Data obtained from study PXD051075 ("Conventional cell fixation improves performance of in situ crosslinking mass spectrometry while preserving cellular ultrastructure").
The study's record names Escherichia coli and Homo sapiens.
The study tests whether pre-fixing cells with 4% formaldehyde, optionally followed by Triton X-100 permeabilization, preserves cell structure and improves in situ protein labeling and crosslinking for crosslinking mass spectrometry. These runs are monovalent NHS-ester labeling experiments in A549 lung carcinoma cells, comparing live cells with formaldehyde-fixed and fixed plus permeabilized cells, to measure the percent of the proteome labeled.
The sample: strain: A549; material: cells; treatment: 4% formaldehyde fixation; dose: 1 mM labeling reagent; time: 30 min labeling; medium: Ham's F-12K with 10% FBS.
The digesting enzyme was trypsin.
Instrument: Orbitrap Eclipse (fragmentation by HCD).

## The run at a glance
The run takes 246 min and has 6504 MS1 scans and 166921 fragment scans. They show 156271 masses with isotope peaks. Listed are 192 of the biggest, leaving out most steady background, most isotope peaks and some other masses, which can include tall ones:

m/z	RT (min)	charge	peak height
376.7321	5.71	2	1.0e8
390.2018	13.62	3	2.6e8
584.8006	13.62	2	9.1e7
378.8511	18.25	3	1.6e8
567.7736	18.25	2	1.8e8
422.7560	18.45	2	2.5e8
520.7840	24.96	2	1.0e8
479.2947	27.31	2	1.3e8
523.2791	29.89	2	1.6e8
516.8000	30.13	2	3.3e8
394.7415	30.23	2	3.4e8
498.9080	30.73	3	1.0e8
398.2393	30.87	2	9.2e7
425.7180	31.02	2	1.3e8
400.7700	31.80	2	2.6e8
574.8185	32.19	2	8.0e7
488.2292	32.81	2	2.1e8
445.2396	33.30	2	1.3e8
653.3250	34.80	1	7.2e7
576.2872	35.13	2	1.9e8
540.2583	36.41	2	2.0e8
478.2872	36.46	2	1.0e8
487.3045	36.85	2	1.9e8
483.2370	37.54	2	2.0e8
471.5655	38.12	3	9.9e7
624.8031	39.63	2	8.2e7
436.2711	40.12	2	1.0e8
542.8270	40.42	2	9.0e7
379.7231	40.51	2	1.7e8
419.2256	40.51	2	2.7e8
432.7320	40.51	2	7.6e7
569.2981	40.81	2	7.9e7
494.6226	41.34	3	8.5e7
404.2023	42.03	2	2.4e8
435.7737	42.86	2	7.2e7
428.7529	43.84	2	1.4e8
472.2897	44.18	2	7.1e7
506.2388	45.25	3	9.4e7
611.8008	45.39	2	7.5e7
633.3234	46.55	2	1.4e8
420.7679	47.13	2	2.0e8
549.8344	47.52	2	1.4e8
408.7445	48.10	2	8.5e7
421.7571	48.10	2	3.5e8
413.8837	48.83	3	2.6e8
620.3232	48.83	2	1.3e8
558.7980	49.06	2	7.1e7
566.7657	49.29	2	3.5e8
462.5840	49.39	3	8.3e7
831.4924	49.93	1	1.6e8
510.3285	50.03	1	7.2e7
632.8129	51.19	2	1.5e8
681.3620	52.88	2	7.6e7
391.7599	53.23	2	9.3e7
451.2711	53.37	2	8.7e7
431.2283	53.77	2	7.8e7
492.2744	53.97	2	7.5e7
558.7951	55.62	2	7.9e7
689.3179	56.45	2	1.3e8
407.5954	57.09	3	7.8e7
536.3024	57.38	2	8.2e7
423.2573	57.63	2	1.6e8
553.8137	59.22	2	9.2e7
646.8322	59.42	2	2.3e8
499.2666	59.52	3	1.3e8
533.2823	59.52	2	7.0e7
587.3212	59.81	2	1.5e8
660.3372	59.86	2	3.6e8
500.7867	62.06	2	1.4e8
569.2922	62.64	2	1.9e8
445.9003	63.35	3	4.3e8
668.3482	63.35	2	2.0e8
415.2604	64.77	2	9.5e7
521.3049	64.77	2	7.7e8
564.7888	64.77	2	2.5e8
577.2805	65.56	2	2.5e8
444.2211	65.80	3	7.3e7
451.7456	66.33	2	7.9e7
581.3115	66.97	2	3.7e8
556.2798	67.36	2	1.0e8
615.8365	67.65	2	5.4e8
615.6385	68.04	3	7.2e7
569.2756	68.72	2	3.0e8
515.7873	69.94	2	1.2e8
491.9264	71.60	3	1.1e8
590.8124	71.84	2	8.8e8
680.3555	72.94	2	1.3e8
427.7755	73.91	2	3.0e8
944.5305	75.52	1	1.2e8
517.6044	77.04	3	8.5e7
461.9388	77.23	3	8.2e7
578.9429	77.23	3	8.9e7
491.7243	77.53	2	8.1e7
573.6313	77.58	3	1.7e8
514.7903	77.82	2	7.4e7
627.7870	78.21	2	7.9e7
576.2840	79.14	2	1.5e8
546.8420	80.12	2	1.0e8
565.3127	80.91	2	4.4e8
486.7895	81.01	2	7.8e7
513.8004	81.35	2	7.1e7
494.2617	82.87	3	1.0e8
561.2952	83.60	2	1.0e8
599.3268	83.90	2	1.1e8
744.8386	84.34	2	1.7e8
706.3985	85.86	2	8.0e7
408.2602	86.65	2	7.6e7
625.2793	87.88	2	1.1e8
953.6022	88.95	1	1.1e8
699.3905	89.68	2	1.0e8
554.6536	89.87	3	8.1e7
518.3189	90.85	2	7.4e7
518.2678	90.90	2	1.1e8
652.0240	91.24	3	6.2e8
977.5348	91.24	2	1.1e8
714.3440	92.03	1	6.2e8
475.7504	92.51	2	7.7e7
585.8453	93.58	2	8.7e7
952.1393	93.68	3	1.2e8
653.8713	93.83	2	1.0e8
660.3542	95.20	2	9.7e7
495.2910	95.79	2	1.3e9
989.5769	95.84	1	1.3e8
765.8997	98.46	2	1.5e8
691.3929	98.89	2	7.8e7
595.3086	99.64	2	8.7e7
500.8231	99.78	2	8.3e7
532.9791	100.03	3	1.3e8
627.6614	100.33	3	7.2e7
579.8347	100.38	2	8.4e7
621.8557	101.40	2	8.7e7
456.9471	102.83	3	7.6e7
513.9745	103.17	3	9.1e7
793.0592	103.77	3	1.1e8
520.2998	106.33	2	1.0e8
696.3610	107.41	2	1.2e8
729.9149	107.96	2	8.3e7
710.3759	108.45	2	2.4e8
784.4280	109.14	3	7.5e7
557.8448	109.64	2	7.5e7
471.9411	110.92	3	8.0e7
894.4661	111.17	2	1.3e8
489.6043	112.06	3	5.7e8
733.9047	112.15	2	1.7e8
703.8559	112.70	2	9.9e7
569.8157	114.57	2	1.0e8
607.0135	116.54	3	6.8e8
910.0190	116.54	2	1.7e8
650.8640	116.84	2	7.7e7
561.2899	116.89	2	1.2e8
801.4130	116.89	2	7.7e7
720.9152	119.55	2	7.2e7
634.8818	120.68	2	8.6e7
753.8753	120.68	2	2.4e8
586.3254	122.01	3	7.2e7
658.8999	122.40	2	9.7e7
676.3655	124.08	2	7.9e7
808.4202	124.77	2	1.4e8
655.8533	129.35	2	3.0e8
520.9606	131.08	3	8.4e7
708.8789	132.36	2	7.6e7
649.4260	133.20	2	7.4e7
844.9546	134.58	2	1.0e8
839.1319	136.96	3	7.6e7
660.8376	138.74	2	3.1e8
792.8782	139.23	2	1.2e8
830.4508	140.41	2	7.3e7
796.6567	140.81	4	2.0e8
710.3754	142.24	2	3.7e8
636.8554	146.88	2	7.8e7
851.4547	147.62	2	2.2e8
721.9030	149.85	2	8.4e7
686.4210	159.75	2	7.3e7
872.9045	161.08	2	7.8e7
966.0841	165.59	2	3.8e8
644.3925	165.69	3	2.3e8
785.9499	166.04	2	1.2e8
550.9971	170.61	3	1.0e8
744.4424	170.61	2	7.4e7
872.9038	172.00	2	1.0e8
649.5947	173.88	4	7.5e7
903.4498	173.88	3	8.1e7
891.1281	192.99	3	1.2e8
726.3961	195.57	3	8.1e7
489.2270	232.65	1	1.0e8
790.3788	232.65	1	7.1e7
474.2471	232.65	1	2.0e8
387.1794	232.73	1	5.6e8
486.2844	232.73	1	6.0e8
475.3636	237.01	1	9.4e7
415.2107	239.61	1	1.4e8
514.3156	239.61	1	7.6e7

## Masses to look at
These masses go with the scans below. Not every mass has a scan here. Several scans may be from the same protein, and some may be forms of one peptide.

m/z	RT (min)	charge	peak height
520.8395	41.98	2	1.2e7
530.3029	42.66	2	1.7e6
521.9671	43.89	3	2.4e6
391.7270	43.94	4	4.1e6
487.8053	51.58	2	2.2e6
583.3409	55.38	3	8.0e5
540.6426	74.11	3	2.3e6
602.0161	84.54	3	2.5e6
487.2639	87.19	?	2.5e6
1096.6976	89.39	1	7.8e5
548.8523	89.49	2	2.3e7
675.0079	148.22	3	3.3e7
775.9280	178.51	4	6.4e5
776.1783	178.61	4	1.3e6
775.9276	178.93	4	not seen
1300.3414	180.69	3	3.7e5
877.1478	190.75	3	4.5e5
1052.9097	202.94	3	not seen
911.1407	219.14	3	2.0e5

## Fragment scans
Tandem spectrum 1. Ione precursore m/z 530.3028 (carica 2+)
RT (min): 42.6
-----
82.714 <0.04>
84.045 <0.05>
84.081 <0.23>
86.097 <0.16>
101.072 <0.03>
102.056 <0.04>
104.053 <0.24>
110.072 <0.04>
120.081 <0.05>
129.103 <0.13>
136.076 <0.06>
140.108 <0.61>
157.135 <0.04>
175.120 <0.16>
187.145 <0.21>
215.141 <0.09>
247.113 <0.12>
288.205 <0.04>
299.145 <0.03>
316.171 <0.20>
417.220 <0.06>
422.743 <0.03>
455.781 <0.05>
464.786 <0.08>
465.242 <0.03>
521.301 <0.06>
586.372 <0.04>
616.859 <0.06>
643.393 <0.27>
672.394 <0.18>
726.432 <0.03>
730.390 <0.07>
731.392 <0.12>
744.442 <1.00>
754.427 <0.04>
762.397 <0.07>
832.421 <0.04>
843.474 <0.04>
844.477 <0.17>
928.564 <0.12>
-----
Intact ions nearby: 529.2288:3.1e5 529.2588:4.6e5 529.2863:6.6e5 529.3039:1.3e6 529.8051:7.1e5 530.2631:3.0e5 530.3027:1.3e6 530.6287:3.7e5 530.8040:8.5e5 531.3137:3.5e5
Ion assignments:
| m/z | ion |
|---|---|
| 175.12 | y1 |
| 288.21 | y2 |
| 586.37 | y4 |
| 643.39 | y5 |
| 744.44 | y6 |
| 928.56 | y7 |
| 464.79 | y7 2+ |
| 316.17 | b2 |
| 417.22 | b3 |
| 726.43 | y6-H2O |
| 455.78 | y7-H2O 2+ |
| 299.15 | b2-NH3 |
| 521.30 | p-H2O 2+ |
| 86.10 | immonium L/I |
| 104.05 | immonium M |
Peptide call: MK(+56.03)TGNK(+56.03)IR (probable, 90%)
Protein: Putative ribosomal protein eL39-like 5 (RPL39P5, Q59GN2) (or a close relative)

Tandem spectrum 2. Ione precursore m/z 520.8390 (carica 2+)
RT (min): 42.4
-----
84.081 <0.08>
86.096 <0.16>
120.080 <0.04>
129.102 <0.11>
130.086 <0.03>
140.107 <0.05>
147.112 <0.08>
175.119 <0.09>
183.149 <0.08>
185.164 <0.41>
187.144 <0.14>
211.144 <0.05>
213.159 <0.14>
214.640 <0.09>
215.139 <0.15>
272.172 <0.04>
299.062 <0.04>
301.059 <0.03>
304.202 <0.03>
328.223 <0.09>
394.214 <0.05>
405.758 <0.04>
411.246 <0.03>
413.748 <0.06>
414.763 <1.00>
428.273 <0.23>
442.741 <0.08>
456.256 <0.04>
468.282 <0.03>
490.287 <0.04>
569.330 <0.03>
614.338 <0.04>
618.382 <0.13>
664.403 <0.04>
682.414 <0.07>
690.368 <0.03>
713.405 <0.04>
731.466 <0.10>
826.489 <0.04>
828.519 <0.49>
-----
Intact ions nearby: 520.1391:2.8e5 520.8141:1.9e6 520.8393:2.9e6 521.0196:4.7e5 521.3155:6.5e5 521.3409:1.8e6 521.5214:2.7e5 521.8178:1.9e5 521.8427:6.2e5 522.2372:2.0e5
Ion assignments:
| m/z | ion |
|---|---|
| 147.11 | y1 |
| 490.29 | y4 |
| 618.38 | y5 |
| 731.47 | y6 |
| 828.52 | y7 |
| 414.76 | y7 2+ |
| 213.16 | b2 |
| 129.10 | y1-H2O |
| 130.09 | y1-NH3 |
| 405.76 | y7-H2O 2+ |
| 185.16 | a2 |
| 183.15 | internal-PL-CO |
| 211.14 | internal-PL |
| 468.28 | internal-PLKE |
| 569.33 | internal-PLKET |
| 682.41 | internal-PLKETI |
| 84.08 | immonium K-NH3 |
| 86.10 | immonium L/I |
Peptide call: LVPLKETIK (secure, 99%)
Protein: ATP synthase F(1) complex subunit beta, mitochondrial (ATP5F1B, P06576)
Likely co-fragmented peptide: TLLVADPRR (2+), giving y1 175.12, b2 215.14, b3 328.22, y3 428.27, y5 614.34, y6 713.41, y7 826.49

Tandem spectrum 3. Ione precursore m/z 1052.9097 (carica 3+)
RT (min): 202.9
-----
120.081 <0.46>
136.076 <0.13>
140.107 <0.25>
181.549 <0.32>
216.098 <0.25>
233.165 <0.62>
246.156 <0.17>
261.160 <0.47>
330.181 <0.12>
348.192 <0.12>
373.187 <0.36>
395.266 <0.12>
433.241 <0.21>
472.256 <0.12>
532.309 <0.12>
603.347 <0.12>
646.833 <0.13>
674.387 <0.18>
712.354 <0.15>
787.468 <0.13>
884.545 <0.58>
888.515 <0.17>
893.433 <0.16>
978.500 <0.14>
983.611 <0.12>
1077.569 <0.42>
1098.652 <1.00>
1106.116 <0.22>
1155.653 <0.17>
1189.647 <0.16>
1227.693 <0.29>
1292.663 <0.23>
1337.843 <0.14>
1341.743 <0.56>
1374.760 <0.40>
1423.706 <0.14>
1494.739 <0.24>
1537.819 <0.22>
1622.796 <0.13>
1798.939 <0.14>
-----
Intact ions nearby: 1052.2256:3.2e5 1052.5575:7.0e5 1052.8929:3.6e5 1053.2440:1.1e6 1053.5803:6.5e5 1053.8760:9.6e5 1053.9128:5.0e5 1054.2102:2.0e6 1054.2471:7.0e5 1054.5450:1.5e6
Ion assignments:
| m/z | ion |
|---|---|
| 884.55 | y7 |
| 983.61 | y8 |
| 1337.84 | y11 |
| 261.16 | b2 |
| 348.19 | b3 |
| 330.18 | b3-H2O |
| 233.17 | a2 |
| 373.19 | internal-QPF |
| 395.27 | internal-PLK(+56.03) |
| 472.26 | internal-PFQV |
| 120.08 | immonium F |
Peptide call: FLSQPFQVAEVFTGHMGK(+56.03)LVPLK(+56.03)ETIK (outside chance, 35%)
Protein: ATP synthase F(1) complex subunit beta, mitochondrial (ATP5F1B, P06576), if the peptide is right

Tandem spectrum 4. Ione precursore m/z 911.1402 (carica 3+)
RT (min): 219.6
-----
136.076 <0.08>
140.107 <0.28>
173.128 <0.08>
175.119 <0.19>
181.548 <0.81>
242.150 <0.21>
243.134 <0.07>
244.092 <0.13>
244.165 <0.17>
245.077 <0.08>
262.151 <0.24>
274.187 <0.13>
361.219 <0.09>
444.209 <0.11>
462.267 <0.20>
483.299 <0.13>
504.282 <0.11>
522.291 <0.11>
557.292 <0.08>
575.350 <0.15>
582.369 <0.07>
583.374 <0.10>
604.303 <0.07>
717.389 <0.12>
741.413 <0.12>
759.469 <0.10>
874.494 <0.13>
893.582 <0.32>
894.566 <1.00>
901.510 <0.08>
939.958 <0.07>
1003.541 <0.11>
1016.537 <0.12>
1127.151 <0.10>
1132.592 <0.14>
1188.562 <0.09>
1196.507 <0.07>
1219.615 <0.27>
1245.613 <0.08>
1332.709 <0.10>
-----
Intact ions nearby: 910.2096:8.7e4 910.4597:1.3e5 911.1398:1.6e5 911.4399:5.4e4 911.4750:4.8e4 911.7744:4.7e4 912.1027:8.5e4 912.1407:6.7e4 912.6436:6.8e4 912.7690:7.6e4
Ion assignments:
| m/z | ion |
|---|---|
| 175.12 | y1 |
| 262.15 | y2 |
| 361.22 | y3 |
| 462.27 | y4 |
| 575.35 | y5 |
| 759.47 | y6 |
| 874.49 | y7 |
| 1003.54 | y8 |
| 1132.59 | y9 |
| 1219.62 | y10 |
| 1332.71 | y11 |
| 444.21 | b4 |
| 557.29 | b5 |
| 741.41 | b7 |
| 173.13 | a2 |
Peptide call: SLQDIIAILGMDELSEEDK(+56.03)LTVSR (probable, 90%)
Protein: ATP synthase F(1) complex subunit beta, mitochondrial (ATP5F1B, P06576)

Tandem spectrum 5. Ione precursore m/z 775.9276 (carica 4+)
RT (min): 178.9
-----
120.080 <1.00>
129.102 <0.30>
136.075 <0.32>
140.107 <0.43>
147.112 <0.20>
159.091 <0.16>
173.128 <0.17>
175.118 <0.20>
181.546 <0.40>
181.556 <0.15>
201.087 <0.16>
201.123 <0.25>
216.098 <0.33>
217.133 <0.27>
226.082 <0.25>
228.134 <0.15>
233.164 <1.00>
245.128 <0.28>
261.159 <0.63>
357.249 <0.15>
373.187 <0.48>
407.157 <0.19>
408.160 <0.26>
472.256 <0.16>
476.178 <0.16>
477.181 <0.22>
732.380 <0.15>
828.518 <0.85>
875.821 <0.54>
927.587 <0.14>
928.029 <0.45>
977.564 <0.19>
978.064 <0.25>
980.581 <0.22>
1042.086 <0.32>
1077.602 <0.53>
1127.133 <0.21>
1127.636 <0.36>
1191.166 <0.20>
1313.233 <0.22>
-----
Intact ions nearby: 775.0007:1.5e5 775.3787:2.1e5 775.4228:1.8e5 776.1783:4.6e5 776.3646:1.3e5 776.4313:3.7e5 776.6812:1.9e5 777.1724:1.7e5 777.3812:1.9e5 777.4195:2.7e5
Ion assignments:
| m/z | ion |
|---|---|
| 147.11 | y1 |
| 828.52 | y7 |
| 927.59 | y8 |
| 928.03 | y16 2+ |
| 977.56 | y17 2+ |
| 1042.09 | y18 2+ |
| 1077.60 | y19 2+ |
| 1127.13 | y20 2+ |
| 1191.17 | y21 2+ |
| 1313.23 | y23 2+ |
| 875.82 | y23 3+ |
| 261.16 | b2 |
| 129.10 | y1-H2O |
| 233.16 | a2 |
| 173.13 | internal-LS-CO |
| 201.09 | internal-AE |
| 201.12 | internal-LS |
| 216.10 | internal-SQ |
| 217.13 | internal-PF-CO |
| 228.13 | internal-QV |
| 245.13 | internal-PF |
| 373.19 | internal-QPF |
| 472.26 | internal-PFQV |
| 120.08 | immonium F |
| 978.06 | y17 2+ 13C |
| 1127.64 | y20 2+ 13C |
Peptide call: FLSQPFQVAEVFTGHMGK(+56.03)LVPLKETIK (outside chance, 35%)
Protein: ATP synthase F(1) complex subunit beta, mitochondrial (ATP5F1B, P06576), if the peptide is right

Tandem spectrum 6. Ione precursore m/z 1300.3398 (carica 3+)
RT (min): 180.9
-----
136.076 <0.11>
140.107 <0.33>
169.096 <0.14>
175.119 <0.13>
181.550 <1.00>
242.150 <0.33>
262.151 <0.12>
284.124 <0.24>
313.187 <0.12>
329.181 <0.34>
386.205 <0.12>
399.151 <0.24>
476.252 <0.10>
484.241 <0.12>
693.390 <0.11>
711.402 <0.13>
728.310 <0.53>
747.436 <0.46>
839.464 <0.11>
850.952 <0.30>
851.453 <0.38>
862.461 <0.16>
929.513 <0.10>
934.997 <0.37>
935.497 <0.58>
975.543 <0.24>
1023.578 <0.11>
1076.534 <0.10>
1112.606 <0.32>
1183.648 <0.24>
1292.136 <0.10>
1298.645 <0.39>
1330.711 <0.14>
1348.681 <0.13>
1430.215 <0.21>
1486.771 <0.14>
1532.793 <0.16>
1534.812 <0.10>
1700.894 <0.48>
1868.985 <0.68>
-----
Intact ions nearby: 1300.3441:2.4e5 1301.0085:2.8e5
Ion assignments:
| m/z | ion |
|---|---|
| 175.12 | y1 |
| 262.15 | y2 |
| 747.44 | y7 |
| 862.46 | y8 |
| 975.54 | y9 |
| 1112.61 | y10 |
| 1183.65 | y11 |
| 1330.71 | y12 |
| 1532.79 | y14 |
| 1700.89 | y16 |
| 850.95 | y16 2+ |
| 1868.99 | y18 |
| 935.00 | y18 2+ |
| 1298.65 | y25 2+ |
| 242.15 | b2 |
| 329.18 | b3 |
| 711.40 | b7-H2O |
| 839.46 | b8-H2O |
| 1023.58 | b10-H2O |
| 169.10 | internal-PA |
| 284.12 | internal-PAD |
| 313.19 | internal-QAI |
| 386.21 | internal-SVQA |
| 399.15 | internal-PADD |
| 476.25 | internal-QAIY |
| 136.08 | immonium Y |
| 851.45 | y16 2+ 13C |
| 935.50 | y18 2+ 13C |
Peptide call: K(+56.03)GSITSVQAIYVPADDLTDPAPATTFAHLDATTVLSR (outside chance, 25%); alternatively (+56.03)-KGSITSVQAIYVPADDLTDPAPATTFAHLDATTVLSR (outside chance, 15%)
The peaks do not settle the modification site.
Protein: ATP synthase F(1) complex subunit beta, mitochondrial (ATP5F1B, P06576), if the peptide is right

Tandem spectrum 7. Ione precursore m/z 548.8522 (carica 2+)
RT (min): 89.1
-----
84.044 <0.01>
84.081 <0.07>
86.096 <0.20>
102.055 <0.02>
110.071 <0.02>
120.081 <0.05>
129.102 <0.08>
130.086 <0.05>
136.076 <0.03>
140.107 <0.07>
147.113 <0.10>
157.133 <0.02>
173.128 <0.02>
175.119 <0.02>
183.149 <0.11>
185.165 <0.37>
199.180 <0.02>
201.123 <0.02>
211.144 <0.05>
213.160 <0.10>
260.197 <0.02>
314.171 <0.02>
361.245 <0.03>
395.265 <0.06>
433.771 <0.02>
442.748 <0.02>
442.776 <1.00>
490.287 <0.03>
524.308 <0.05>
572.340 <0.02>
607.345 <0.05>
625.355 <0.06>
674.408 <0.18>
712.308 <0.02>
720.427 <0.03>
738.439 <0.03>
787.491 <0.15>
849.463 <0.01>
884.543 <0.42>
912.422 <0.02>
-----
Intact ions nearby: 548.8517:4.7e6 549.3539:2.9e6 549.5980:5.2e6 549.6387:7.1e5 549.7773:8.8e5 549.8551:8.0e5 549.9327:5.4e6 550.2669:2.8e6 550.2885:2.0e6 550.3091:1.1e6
Compared with scan 2, the neutral mass is about 56.03 Da heavier. Shared peaks include scan 2's b2, y1 and y4. Shifted by that mass, divided by the ion's charge: that scan's y5 to 674.41, y6 to 787.49, y7 to 884.54, y7 2+ to 442.78.
Ion assignments:
| m/z | ion |
|---|---|
| 147.11 | y1 |
| 260.20 | y2 |
| 361.25 | y3 |
| 490.29 | y4 |
| 674.41 | y5 |
| 787.49 | y6 |
| 884.54 | y7 |
| 442.78 | y7 2+ |
| 213.16 | b2 |
| 129.10 | y1-H2O |
| 130.09 | y1-NH3 |
| 433.77 | y7-H2O 2+ |
| 185.17 | a2 |
| 183.15 | internal-PL-CO |
| 211.14 | internal-PL |
| 314.17 | internal-K(+56.03)E |
| 395.27 | internal-PLK(+56.03) |
| 524.31 | internal-PLK(+56.03)E |
| 625.36 | internal-PLK(+56.03)ET |
| 738.44 | internal-PLK(+56.03)ETI |
| 84.04 | immonium E-H2O |
| 84.08 | immonium K-NH3 |
| 86.10 | immonium L/I |
| 102.06 | immonium E |
Peptide call: LVPLK(+56.03)ETIK (probable, 90%)
Protein: ATP synthase F(1) complex subunit beta, mitochondrial (ATP5F1B, P06576)

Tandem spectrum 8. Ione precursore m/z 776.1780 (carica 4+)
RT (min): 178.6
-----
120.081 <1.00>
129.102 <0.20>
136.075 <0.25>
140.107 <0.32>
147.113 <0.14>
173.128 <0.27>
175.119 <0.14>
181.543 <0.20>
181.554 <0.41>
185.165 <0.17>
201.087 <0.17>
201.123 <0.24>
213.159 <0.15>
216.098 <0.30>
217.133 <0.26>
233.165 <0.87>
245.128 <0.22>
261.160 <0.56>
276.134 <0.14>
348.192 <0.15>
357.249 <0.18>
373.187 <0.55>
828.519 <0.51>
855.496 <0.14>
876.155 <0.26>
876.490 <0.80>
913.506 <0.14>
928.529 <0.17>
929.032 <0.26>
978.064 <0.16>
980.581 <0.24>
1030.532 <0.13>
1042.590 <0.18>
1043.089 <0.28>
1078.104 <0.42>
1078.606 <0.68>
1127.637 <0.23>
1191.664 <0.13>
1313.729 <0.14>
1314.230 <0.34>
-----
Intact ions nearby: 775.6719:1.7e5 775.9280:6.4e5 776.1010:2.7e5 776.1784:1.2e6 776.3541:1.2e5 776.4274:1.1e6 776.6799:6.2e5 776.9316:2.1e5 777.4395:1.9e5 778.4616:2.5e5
Ion assignments:
| m/z | ion |
|---|---|
| 147.11 | y1 |
| 828.52 | y7 |
| 928.53 | y16 2+ |
| 978.06 | y17 2+ |
| 1042.59 | y18 2+ |
| 1078.10 | y19 2+ |
| 1127.64 | y20 2+ |
| 1191.66 | y21 2+ |
| 1313.73 | y23 2+ |
| 876.16 | y23 3+ |
| 261.16 | b2 |
| 348.19 | b3 |
| 129.10 | y1-H2O |
| 233.17 | a2 |
| 173.13 | internal-LS-CO |
| 185.17 | internal-LV-CO |
| 201.09 | internal-AE |
| 201.12 | internal-LS |
| 213.16 | internal-LV |
| 216.10 | internal-SQ |
| 217.13 | internal-PF-CO |
| 245.13 | internal-PF |
| 276.13 | internal-FQ |
| 373.19 | internal-QPF |
| 120.08 | immonium F |
| 929.03 | y16 2+ 13C |
| 1043.09 | y18 2+ 13C |
| 1078.61 | y19 2+ 13C |
| 1314.23 | y23 2+ 13C |
Peptide call: FLSQPFQVAEVFTGHMGK(+57.02)LVPLKETIK (outside chance, 25%); alternatively FLSQPFQVAEVFTGH(+57.02)MGKLVPLKETIK (outside chance, 5%)
The peaks do not settle the modification site.
Protein: ATP synthase F(1) complex subunit beta, mitochondrial (ATP5F1B, P06576), if the peptide is right

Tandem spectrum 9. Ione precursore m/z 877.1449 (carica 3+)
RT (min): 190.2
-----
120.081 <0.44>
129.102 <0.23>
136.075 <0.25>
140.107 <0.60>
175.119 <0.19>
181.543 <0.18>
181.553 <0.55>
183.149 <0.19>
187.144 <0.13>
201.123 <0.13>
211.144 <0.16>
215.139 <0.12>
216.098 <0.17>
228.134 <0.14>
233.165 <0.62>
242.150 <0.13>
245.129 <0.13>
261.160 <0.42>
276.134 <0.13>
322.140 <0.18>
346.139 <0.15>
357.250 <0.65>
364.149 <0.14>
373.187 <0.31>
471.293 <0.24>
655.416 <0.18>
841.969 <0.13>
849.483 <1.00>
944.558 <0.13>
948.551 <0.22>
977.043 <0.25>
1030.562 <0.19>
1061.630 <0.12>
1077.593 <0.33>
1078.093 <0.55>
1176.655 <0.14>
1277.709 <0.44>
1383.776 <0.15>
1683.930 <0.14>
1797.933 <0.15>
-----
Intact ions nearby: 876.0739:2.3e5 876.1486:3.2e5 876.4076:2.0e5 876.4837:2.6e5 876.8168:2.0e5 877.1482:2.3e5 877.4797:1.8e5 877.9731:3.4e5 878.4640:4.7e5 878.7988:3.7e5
Ion assignments:
| m/z | ion |
|---|---|
| 357.25 | y3 |
| 471.29 | y8 2+ |
| 1383.78 | y12 |
| 841.97 | y15 2+ |
| 1077.59 | y19 2+ |
| 261.16 | b2 |
| 129.10 | y1-H2O |
| 233.17 | a2 |
| 373.19 | internal-QPF |
| 120.08 | immonium F |
| 1078.09 | y19 2+ 13C |
Peptide call: FLSQPFQVAEVFTGHMGK(+56.03)LVPLK (outside chance, 35%)
Protein: ATP synthase F(1) complex subunit beta, mitochondrial (ATP5F1B, P06576), if the peptide is right

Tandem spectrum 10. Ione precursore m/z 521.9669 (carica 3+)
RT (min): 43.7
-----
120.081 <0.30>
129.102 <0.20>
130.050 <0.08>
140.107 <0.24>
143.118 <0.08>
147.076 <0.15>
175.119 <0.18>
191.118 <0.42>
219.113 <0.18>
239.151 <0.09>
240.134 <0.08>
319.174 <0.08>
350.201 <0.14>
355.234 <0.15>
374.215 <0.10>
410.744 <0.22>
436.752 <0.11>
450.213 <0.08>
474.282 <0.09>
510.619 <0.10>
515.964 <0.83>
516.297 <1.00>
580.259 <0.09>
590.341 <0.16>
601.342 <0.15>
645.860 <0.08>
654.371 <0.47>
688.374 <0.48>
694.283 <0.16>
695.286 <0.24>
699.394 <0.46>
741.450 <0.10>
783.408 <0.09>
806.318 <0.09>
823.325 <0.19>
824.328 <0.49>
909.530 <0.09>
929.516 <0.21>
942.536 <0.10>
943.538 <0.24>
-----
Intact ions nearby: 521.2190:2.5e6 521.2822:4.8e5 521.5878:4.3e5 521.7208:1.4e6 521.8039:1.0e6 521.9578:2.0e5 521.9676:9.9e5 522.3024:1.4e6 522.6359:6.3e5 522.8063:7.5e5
Ion assignments:
| m/z | ion |
|---|---|
| 175.12 | y1 |
| 474.28 | y3 |
| 699.39 | y5 |
| 350.20 | y5 2+ |
| 909.53 | y7 |
| 590.34 | y9 2+ |
| 654.37 | y10 2+ |
| 645.86 | y10-NH3 2+ |
| 239.15 | b2-H2O |
| 240.13 | b2-NH3 |
| 120.08 | b2-H2O 2+ |
| 515.96 | p-H2O 3+ |
| 516.30 | p-NH3 3+ |
Peptide call: QKQNRPIPQWIR (secure, 99%)
Protein: Putative ribosomal protein eL39-like 5 (RPL39P5, Q59GN2) (or a close relative)
Likely co-fragmented peptide: AFEDEMSGR (2+), giving b2 219.11, y3 319.17, y4 450.21, y6 694.28, y7 823.33

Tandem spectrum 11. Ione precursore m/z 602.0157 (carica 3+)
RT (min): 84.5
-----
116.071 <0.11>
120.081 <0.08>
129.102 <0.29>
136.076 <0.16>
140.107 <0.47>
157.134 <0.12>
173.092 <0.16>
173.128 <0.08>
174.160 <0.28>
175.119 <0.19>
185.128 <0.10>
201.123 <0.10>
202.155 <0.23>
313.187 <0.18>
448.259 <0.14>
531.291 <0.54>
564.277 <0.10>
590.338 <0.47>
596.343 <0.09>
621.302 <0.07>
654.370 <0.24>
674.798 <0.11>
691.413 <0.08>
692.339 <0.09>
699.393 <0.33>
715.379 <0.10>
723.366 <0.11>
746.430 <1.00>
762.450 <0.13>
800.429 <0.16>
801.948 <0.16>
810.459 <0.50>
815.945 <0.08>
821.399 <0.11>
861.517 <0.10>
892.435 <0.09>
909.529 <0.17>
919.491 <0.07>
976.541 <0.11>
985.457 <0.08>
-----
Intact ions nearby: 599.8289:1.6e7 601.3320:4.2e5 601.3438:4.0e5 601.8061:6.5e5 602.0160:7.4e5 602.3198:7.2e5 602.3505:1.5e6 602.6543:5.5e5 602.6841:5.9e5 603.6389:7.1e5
Compared with scan 10, the neutral mass is about 240.15 Da heavier. The peaks in common include that scan's y1, y5, y7, y9 2+ and y10 2+.
Ion assignments:
| m/z | ion |
|---|---|
| 175.12 | y1 |
| 699.39 | y5 |
| 909.53 | y7 |
| 590.34 | y9 2+ |
| 654.37 | y10 2+ |
| 746.43 | y11 2+ |
| 810.46 | y12 2+ |
| 313.19 | b2 |
| 448.26 | b6 2+ |
| 801.95 | y12-NH3 2+ |
| 157.13 | a1 |
| 596.34 | p-NH3 3+ |
Peptide call: K(+56.03)QK(+56.03)QNRPIPQWIR (favoured, 75%); alternatively (+56.03)-KQK(+56.03)QNRPIPQWIR (outside chance, 15%)
The peaks do not settle the modification site.
Protein: Putative ribosomal protein eL39-like 5 (RPL39P5, Q59GN2) (or a close relative)

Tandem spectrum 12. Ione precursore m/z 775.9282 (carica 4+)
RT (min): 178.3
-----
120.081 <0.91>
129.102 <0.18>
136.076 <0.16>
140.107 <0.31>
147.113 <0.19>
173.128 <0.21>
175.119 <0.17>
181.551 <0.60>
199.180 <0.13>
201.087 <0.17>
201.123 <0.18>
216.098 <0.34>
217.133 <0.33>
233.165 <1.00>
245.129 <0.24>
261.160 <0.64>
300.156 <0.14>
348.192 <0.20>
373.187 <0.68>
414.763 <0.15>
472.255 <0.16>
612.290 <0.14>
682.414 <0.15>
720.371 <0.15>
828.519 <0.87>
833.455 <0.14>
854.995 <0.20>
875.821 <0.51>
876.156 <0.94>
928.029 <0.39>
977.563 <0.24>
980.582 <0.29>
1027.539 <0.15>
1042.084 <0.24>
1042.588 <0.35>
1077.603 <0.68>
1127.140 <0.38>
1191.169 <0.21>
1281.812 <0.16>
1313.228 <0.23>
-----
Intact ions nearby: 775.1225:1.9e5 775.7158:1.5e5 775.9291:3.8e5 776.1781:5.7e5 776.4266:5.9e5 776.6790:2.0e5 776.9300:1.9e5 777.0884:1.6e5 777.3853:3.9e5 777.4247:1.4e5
Ion assignments:
| m/z | ion |
|---|---|
| 147.11 | y1 |
| 828.52 | y7 |
| 414.76 | y7 2+ |
| 1281.81 | y11 |
| 928.03 | y16 2+ |
| 977.56 | y17 2+ |
| 1042.08 | y18 2+ |
| 1077.60 | y19 2+ |
| 1127.14 | y20 2+ |
| 1191.17 | y21 2+ |
| 1313.23 | y23 2+ |
| 875.82 | y23 3+ |
| 261.16 | b2 |
| 348.19 | b3 |
| 720.37 | b6 |
| 129.10 | y1-H2O |
| 233.17 | a2 |
| 173.13 | internal-LS-CO |
| 201.09 | internal-AE |
| 201.12 | internal-LS |
| 216.10 | internal-SQ |
| 217.13 | internal-PF-CO |
| 245.13 | internal-PF |
| 300.16 | internal-VAE |
| 373.19 | internal-QPF |
| 472.26 | internal-PFQV |
| 682.41 | internal-PLKETI |
| 120.08 | immonium F |
| 876.16 | y23 3+ 13C |
| 1042.59 | y18 2+ 13C |
Peptide call: FLSQPFQVAEVFTGHMGK(+56.03)LVPLKETIK (outside chance, 35%)
Protein: ATP synthase F(1) complex subunit beta, mitochondrial (ATP5F1B, P06576), if the peptide is right

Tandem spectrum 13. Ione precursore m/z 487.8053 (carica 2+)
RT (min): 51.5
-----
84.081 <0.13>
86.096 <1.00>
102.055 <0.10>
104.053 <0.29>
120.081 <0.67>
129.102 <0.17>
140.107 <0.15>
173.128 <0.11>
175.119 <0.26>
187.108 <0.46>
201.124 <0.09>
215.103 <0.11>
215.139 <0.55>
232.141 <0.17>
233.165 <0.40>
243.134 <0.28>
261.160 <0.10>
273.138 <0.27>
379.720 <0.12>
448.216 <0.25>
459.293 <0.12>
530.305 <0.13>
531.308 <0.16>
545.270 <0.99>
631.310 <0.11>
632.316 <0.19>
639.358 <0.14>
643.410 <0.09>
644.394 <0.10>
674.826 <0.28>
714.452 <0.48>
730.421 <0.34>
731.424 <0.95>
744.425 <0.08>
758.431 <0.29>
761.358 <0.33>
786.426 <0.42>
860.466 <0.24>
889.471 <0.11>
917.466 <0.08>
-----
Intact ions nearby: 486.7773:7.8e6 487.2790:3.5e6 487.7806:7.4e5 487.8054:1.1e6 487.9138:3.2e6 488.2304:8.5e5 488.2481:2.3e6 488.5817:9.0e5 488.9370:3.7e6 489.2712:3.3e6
Ion assignments:
| m/z | ion |
|---|---|
| 459.29 | y3 |
| 643.41 | y4 |
| 714.45 | y5 |
| 261.16 | b2 |
| 129.10 | y1-H2O |
| 233.17 | a2 |
| 84.08 | immonium K-NH3 |
| 86.10 | immonium L/I |
| 120.08 | immonium F |
Peptide call: FLAK(+56.03)K(+56.03)QK (uncertain, 45%)
Protein: Putative ribosomal protein eL39-like 5 (RPL39P5, Q59GN2) (or a close relative), if the peptide is right

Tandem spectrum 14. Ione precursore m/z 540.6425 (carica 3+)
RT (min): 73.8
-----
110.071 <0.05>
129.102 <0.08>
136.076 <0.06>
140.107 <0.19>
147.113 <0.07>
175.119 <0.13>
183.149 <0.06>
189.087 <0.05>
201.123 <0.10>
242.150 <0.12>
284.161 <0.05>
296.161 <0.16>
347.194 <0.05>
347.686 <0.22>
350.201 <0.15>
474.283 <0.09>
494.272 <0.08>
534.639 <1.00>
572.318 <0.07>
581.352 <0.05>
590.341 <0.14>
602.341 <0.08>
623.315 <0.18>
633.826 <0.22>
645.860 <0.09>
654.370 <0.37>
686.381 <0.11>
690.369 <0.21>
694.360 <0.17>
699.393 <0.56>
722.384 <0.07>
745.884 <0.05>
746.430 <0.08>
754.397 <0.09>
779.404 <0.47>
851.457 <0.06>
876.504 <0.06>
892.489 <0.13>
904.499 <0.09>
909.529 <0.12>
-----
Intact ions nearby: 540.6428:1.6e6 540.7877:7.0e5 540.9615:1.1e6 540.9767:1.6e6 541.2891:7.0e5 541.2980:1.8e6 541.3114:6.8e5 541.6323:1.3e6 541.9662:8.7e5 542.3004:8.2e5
Compared with scan 10, this peptide measures about 56.03 Da heavier. Shared peaks include that scan's y1, y3, y5, y5 2+, y7, y9 2+ and y10 2+.
Ion assignments:
| m/z | ion |
|---|---|
| 175.12 | y1 |
| 474.28 | y3 |
| 602.34 | y4 |
| 699.39 | y5 |
| 350.20 | y5 2+ |
| 909.53 | y7 |
| 590.34 | y9 2+ |
| 654.37 | y10 2+ |
| 746.43 | y11 2+ |
| 645.86 | y10-NH3 2+ |
| 296.16 | b2-NH3 |
| 694.36 | b5-NH3 |
| 347.19 | b5-H2O 2+ |
| 347.69 | b5-NH3 2+ |
| 904.50 | b7-NH3 |
| 534.64 | p-H2O 3+ |
Peptide call: QK(+56.03)QNRPIPQWIR (probable, 90%)
Protein: Putative ribosomal protein eL39-like 5 (RPL39P5, Q59GN2) (or a close relative)

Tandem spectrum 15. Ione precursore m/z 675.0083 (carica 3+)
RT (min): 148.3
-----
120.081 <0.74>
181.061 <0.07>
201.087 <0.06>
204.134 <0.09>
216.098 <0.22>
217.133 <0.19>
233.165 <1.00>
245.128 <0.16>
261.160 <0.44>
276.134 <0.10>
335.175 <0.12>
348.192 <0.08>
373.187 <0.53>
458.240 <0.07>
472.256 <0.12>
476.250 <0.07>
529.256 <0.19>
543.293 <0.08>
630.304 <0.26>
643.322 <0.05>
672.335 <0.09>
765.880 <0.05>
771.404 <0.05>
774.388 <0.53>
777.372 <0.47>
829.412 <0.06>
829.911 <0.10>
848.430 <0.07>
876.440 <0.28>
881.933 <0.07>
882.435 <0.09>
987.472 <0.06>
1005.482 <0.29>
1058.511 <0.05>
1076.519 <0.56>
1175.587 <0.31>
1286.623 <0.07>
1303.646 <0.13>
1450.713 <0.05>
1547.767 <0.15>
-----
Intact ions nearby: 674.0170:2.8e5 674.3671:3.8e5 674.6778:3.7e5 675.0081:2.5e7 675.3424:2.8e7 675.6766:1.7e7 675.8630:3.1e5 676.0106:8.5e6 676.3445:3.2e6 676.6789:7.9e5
Ion assignments:
| m/z | ion |
|---|---|
| 204.13 | y2 |
| 335.18 | y3 |
| 529.26 | y5 |
| 630.30 | y6 |
| 777.37 | y7 |
| 876.44 | y8 |
| 1005.48 | y9 |
| 1076.52 | y10 |
| 1175.59 | y11 |
| 1303.65 | y12 |
| 1450.71 | y13 |
| 1547.77 | y14 |
| 774.39 | y14 2+ |
| 881.93 | y16 2+ |
| 261.16 | b2 |
| 348.19 | b3 |
| 476.25 | b4 |
| 848.43 | b7 |
| 987.47 | y9-H2O |
| 1058.51 | y10-H2O |
| 1286.62 | y12-NH3 |
| 643.32 | y12-H2O 2+ |
| 765.88 | y14-NH3 2+ |
| 829.41 | y15-H2O 2+ |
| 829.91 | y15-NH3 2+ |
| 458.24 | b4-H2O |
| 233.17 | a2 |
| 201.09 | internal-AE |
| 216.10 | internal-SQ |
| 217.13 | internal-PF-CO |
| 245.13 | internal-PF |
| 276.13 | internal-FQ |
| 373.19 | internal-QPF |
| 472.26 | internal-PFQV |
| 543.29 | internal-PFQVA |
| 672.34 | internal-PFQVAE |
| 120.08 | immonium F |
| 882.44 | y16 2+ 13C |
Peptide call: FLSQPFQVAEVFTGHMGK (secure, 99%)
Protein: ATP synthase F(1) complex subunit beta, mitochondrial (ATP5F1B, P06576)

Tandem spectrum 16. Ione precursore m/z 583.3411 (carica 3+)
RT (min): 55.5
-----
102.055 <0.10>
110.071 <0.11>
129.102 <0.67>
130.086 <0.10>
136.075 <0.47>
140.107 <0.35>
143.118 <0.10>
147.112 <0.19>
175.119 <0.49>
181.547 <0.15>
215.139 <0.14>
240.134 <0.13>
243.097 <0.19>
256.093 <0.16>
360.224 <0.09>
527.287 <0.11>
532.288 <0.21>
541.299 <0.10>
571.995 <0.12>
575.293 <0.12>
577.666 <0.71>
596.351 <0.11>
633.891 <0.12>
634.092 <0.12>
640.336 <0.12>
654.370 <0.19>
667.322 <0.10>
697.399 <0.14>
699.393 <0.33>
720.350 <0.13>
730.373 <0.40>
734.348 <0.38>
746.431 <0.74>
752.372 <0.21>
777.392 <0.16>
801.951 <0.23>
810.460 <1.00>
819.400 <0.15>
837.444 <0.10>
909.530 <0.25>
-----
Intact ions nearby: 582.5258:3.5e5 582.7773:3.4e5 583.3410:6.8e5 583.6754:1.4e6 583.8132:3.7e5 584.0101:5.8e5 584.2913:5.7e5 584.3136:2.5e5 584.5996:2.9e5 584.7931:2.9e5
Relative to scan 14, this peptide measures about 128.10 Da heavier. Recurring here: scan 14's y1, y5, y7, y10 2+ and y11 2+.
Ion assignments:
| m/z | ion |
|---|---|
| 175.12 | y1 |
| 699.39 | y5 |
| 909.53 | y7 |
| 654.37 | y10 2+ |
| 746.43 | y11 2+ |
| 810.46 | y12 2+ |
| 801.95 | y12-NH3 2+ |
| 240.13 | b2-NH3 |
| 577.67 | p-NH3 3+ |
Peptide call: KQK(+56.03)QNRPIPQWIR (probable, 90%)
Protein: Putative ribosomal protein eL39-like 5 (RPL39P5, Q59GN2) (or a close relative)

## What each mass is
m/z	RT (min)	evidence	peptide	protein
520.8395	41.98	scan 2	LVPLKETIK	ATP5F1B
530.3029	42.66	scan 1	MK(+56.03)TGNK(+56.03)IR	RPL39P5 (or a close relative)
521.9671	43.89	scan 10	QKQNRPIPQWIR	RPL39P5 (or a close relative)
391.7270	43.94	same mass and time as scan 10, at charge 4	QKQNRPIPQWIR	RPL39P5 (or a close relative)
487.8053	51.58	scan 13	FLAK(+56.03)K(+56.03)QK (only a guess)	RPL39P5 (or a close relative), if the peptide is right
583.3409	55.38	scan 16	KQK(+56.03)QNRPIPQWIR	RPL39P5 (or a close relative)
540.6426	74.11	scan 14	QK(+56.03)QNRPIPQWIR	RPL39P5 (or a close relative)
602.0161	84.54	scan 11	K(+56.03)QK(+56.03)QNRPIPQWIR (site uncertain)	RPL39P5 (or a close relative)
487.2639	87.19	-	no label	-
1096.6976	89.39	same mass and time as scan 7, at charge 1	LVPLK(+56.03)ETIK	ATP5F1B
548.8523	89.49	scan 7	LVPLK(+56.03)ETIK	ATP5F1B
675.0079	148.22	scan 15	FLSQPFQVAEVFTGHMGK	ATP5F1B
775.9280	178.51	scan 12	FLSQPFQVAEVFTGHMGK(+56.03)LVPLKETIK (only a guess)	ATP5F1B, if the peptide is right
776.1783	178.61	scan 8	FLSQPFQVAEVFTGHMGK(+57.02)LVPLKETIK (only a guess)	ATP5F1B, if the peptide is right
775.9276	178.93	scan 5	FLSQPFQVAEVFTGHMGK(+56.03)LVPLKETIK (only a guess)	ATP5F1B, if the peptide is right
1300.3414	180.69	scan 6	K(+56.03)GSITSVQAIYVPADDLTDPAPATTFAHLDATTVLSR (only a guess)	ATP5F1B, if the peptide is right
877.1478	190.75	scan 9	FLSQPFQVAEVFTGHMGK(+56.03)LVPLK (only a guess)	ATP5F1B, if the peptide is right
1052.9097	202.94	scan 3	FLSQPFQVAEVFTGHMGK(+56.03)LVPLK(+56.03)ETIK (only a guess)	ATP5F1B, if the peptide is right
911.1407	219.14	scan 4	SLQDIIAILGMDELSEEDK(+56.03)LTVSR	ATP5F1B

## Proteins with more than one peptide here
- Scans 1, 10, 11, 14 and 16: 3 peptides of Putative ribosomal protein eL39-like 5 (RPL39P5, Q59GN2). These scans cover residues 16-36 of its 51 residues. Each could also come from a close relative. Scan 13 may belong here too.
- Scans 2, 4, 7 and 15: 3 peptides of ATP synthase F(1) complex subunit beta, mitochondrial (ATP5F1B, P06576). These scans cover residues 433-456 and 463-489 of its 529 residues. Scans 3, 5, 6, 8, 9 and 12 may belong here too.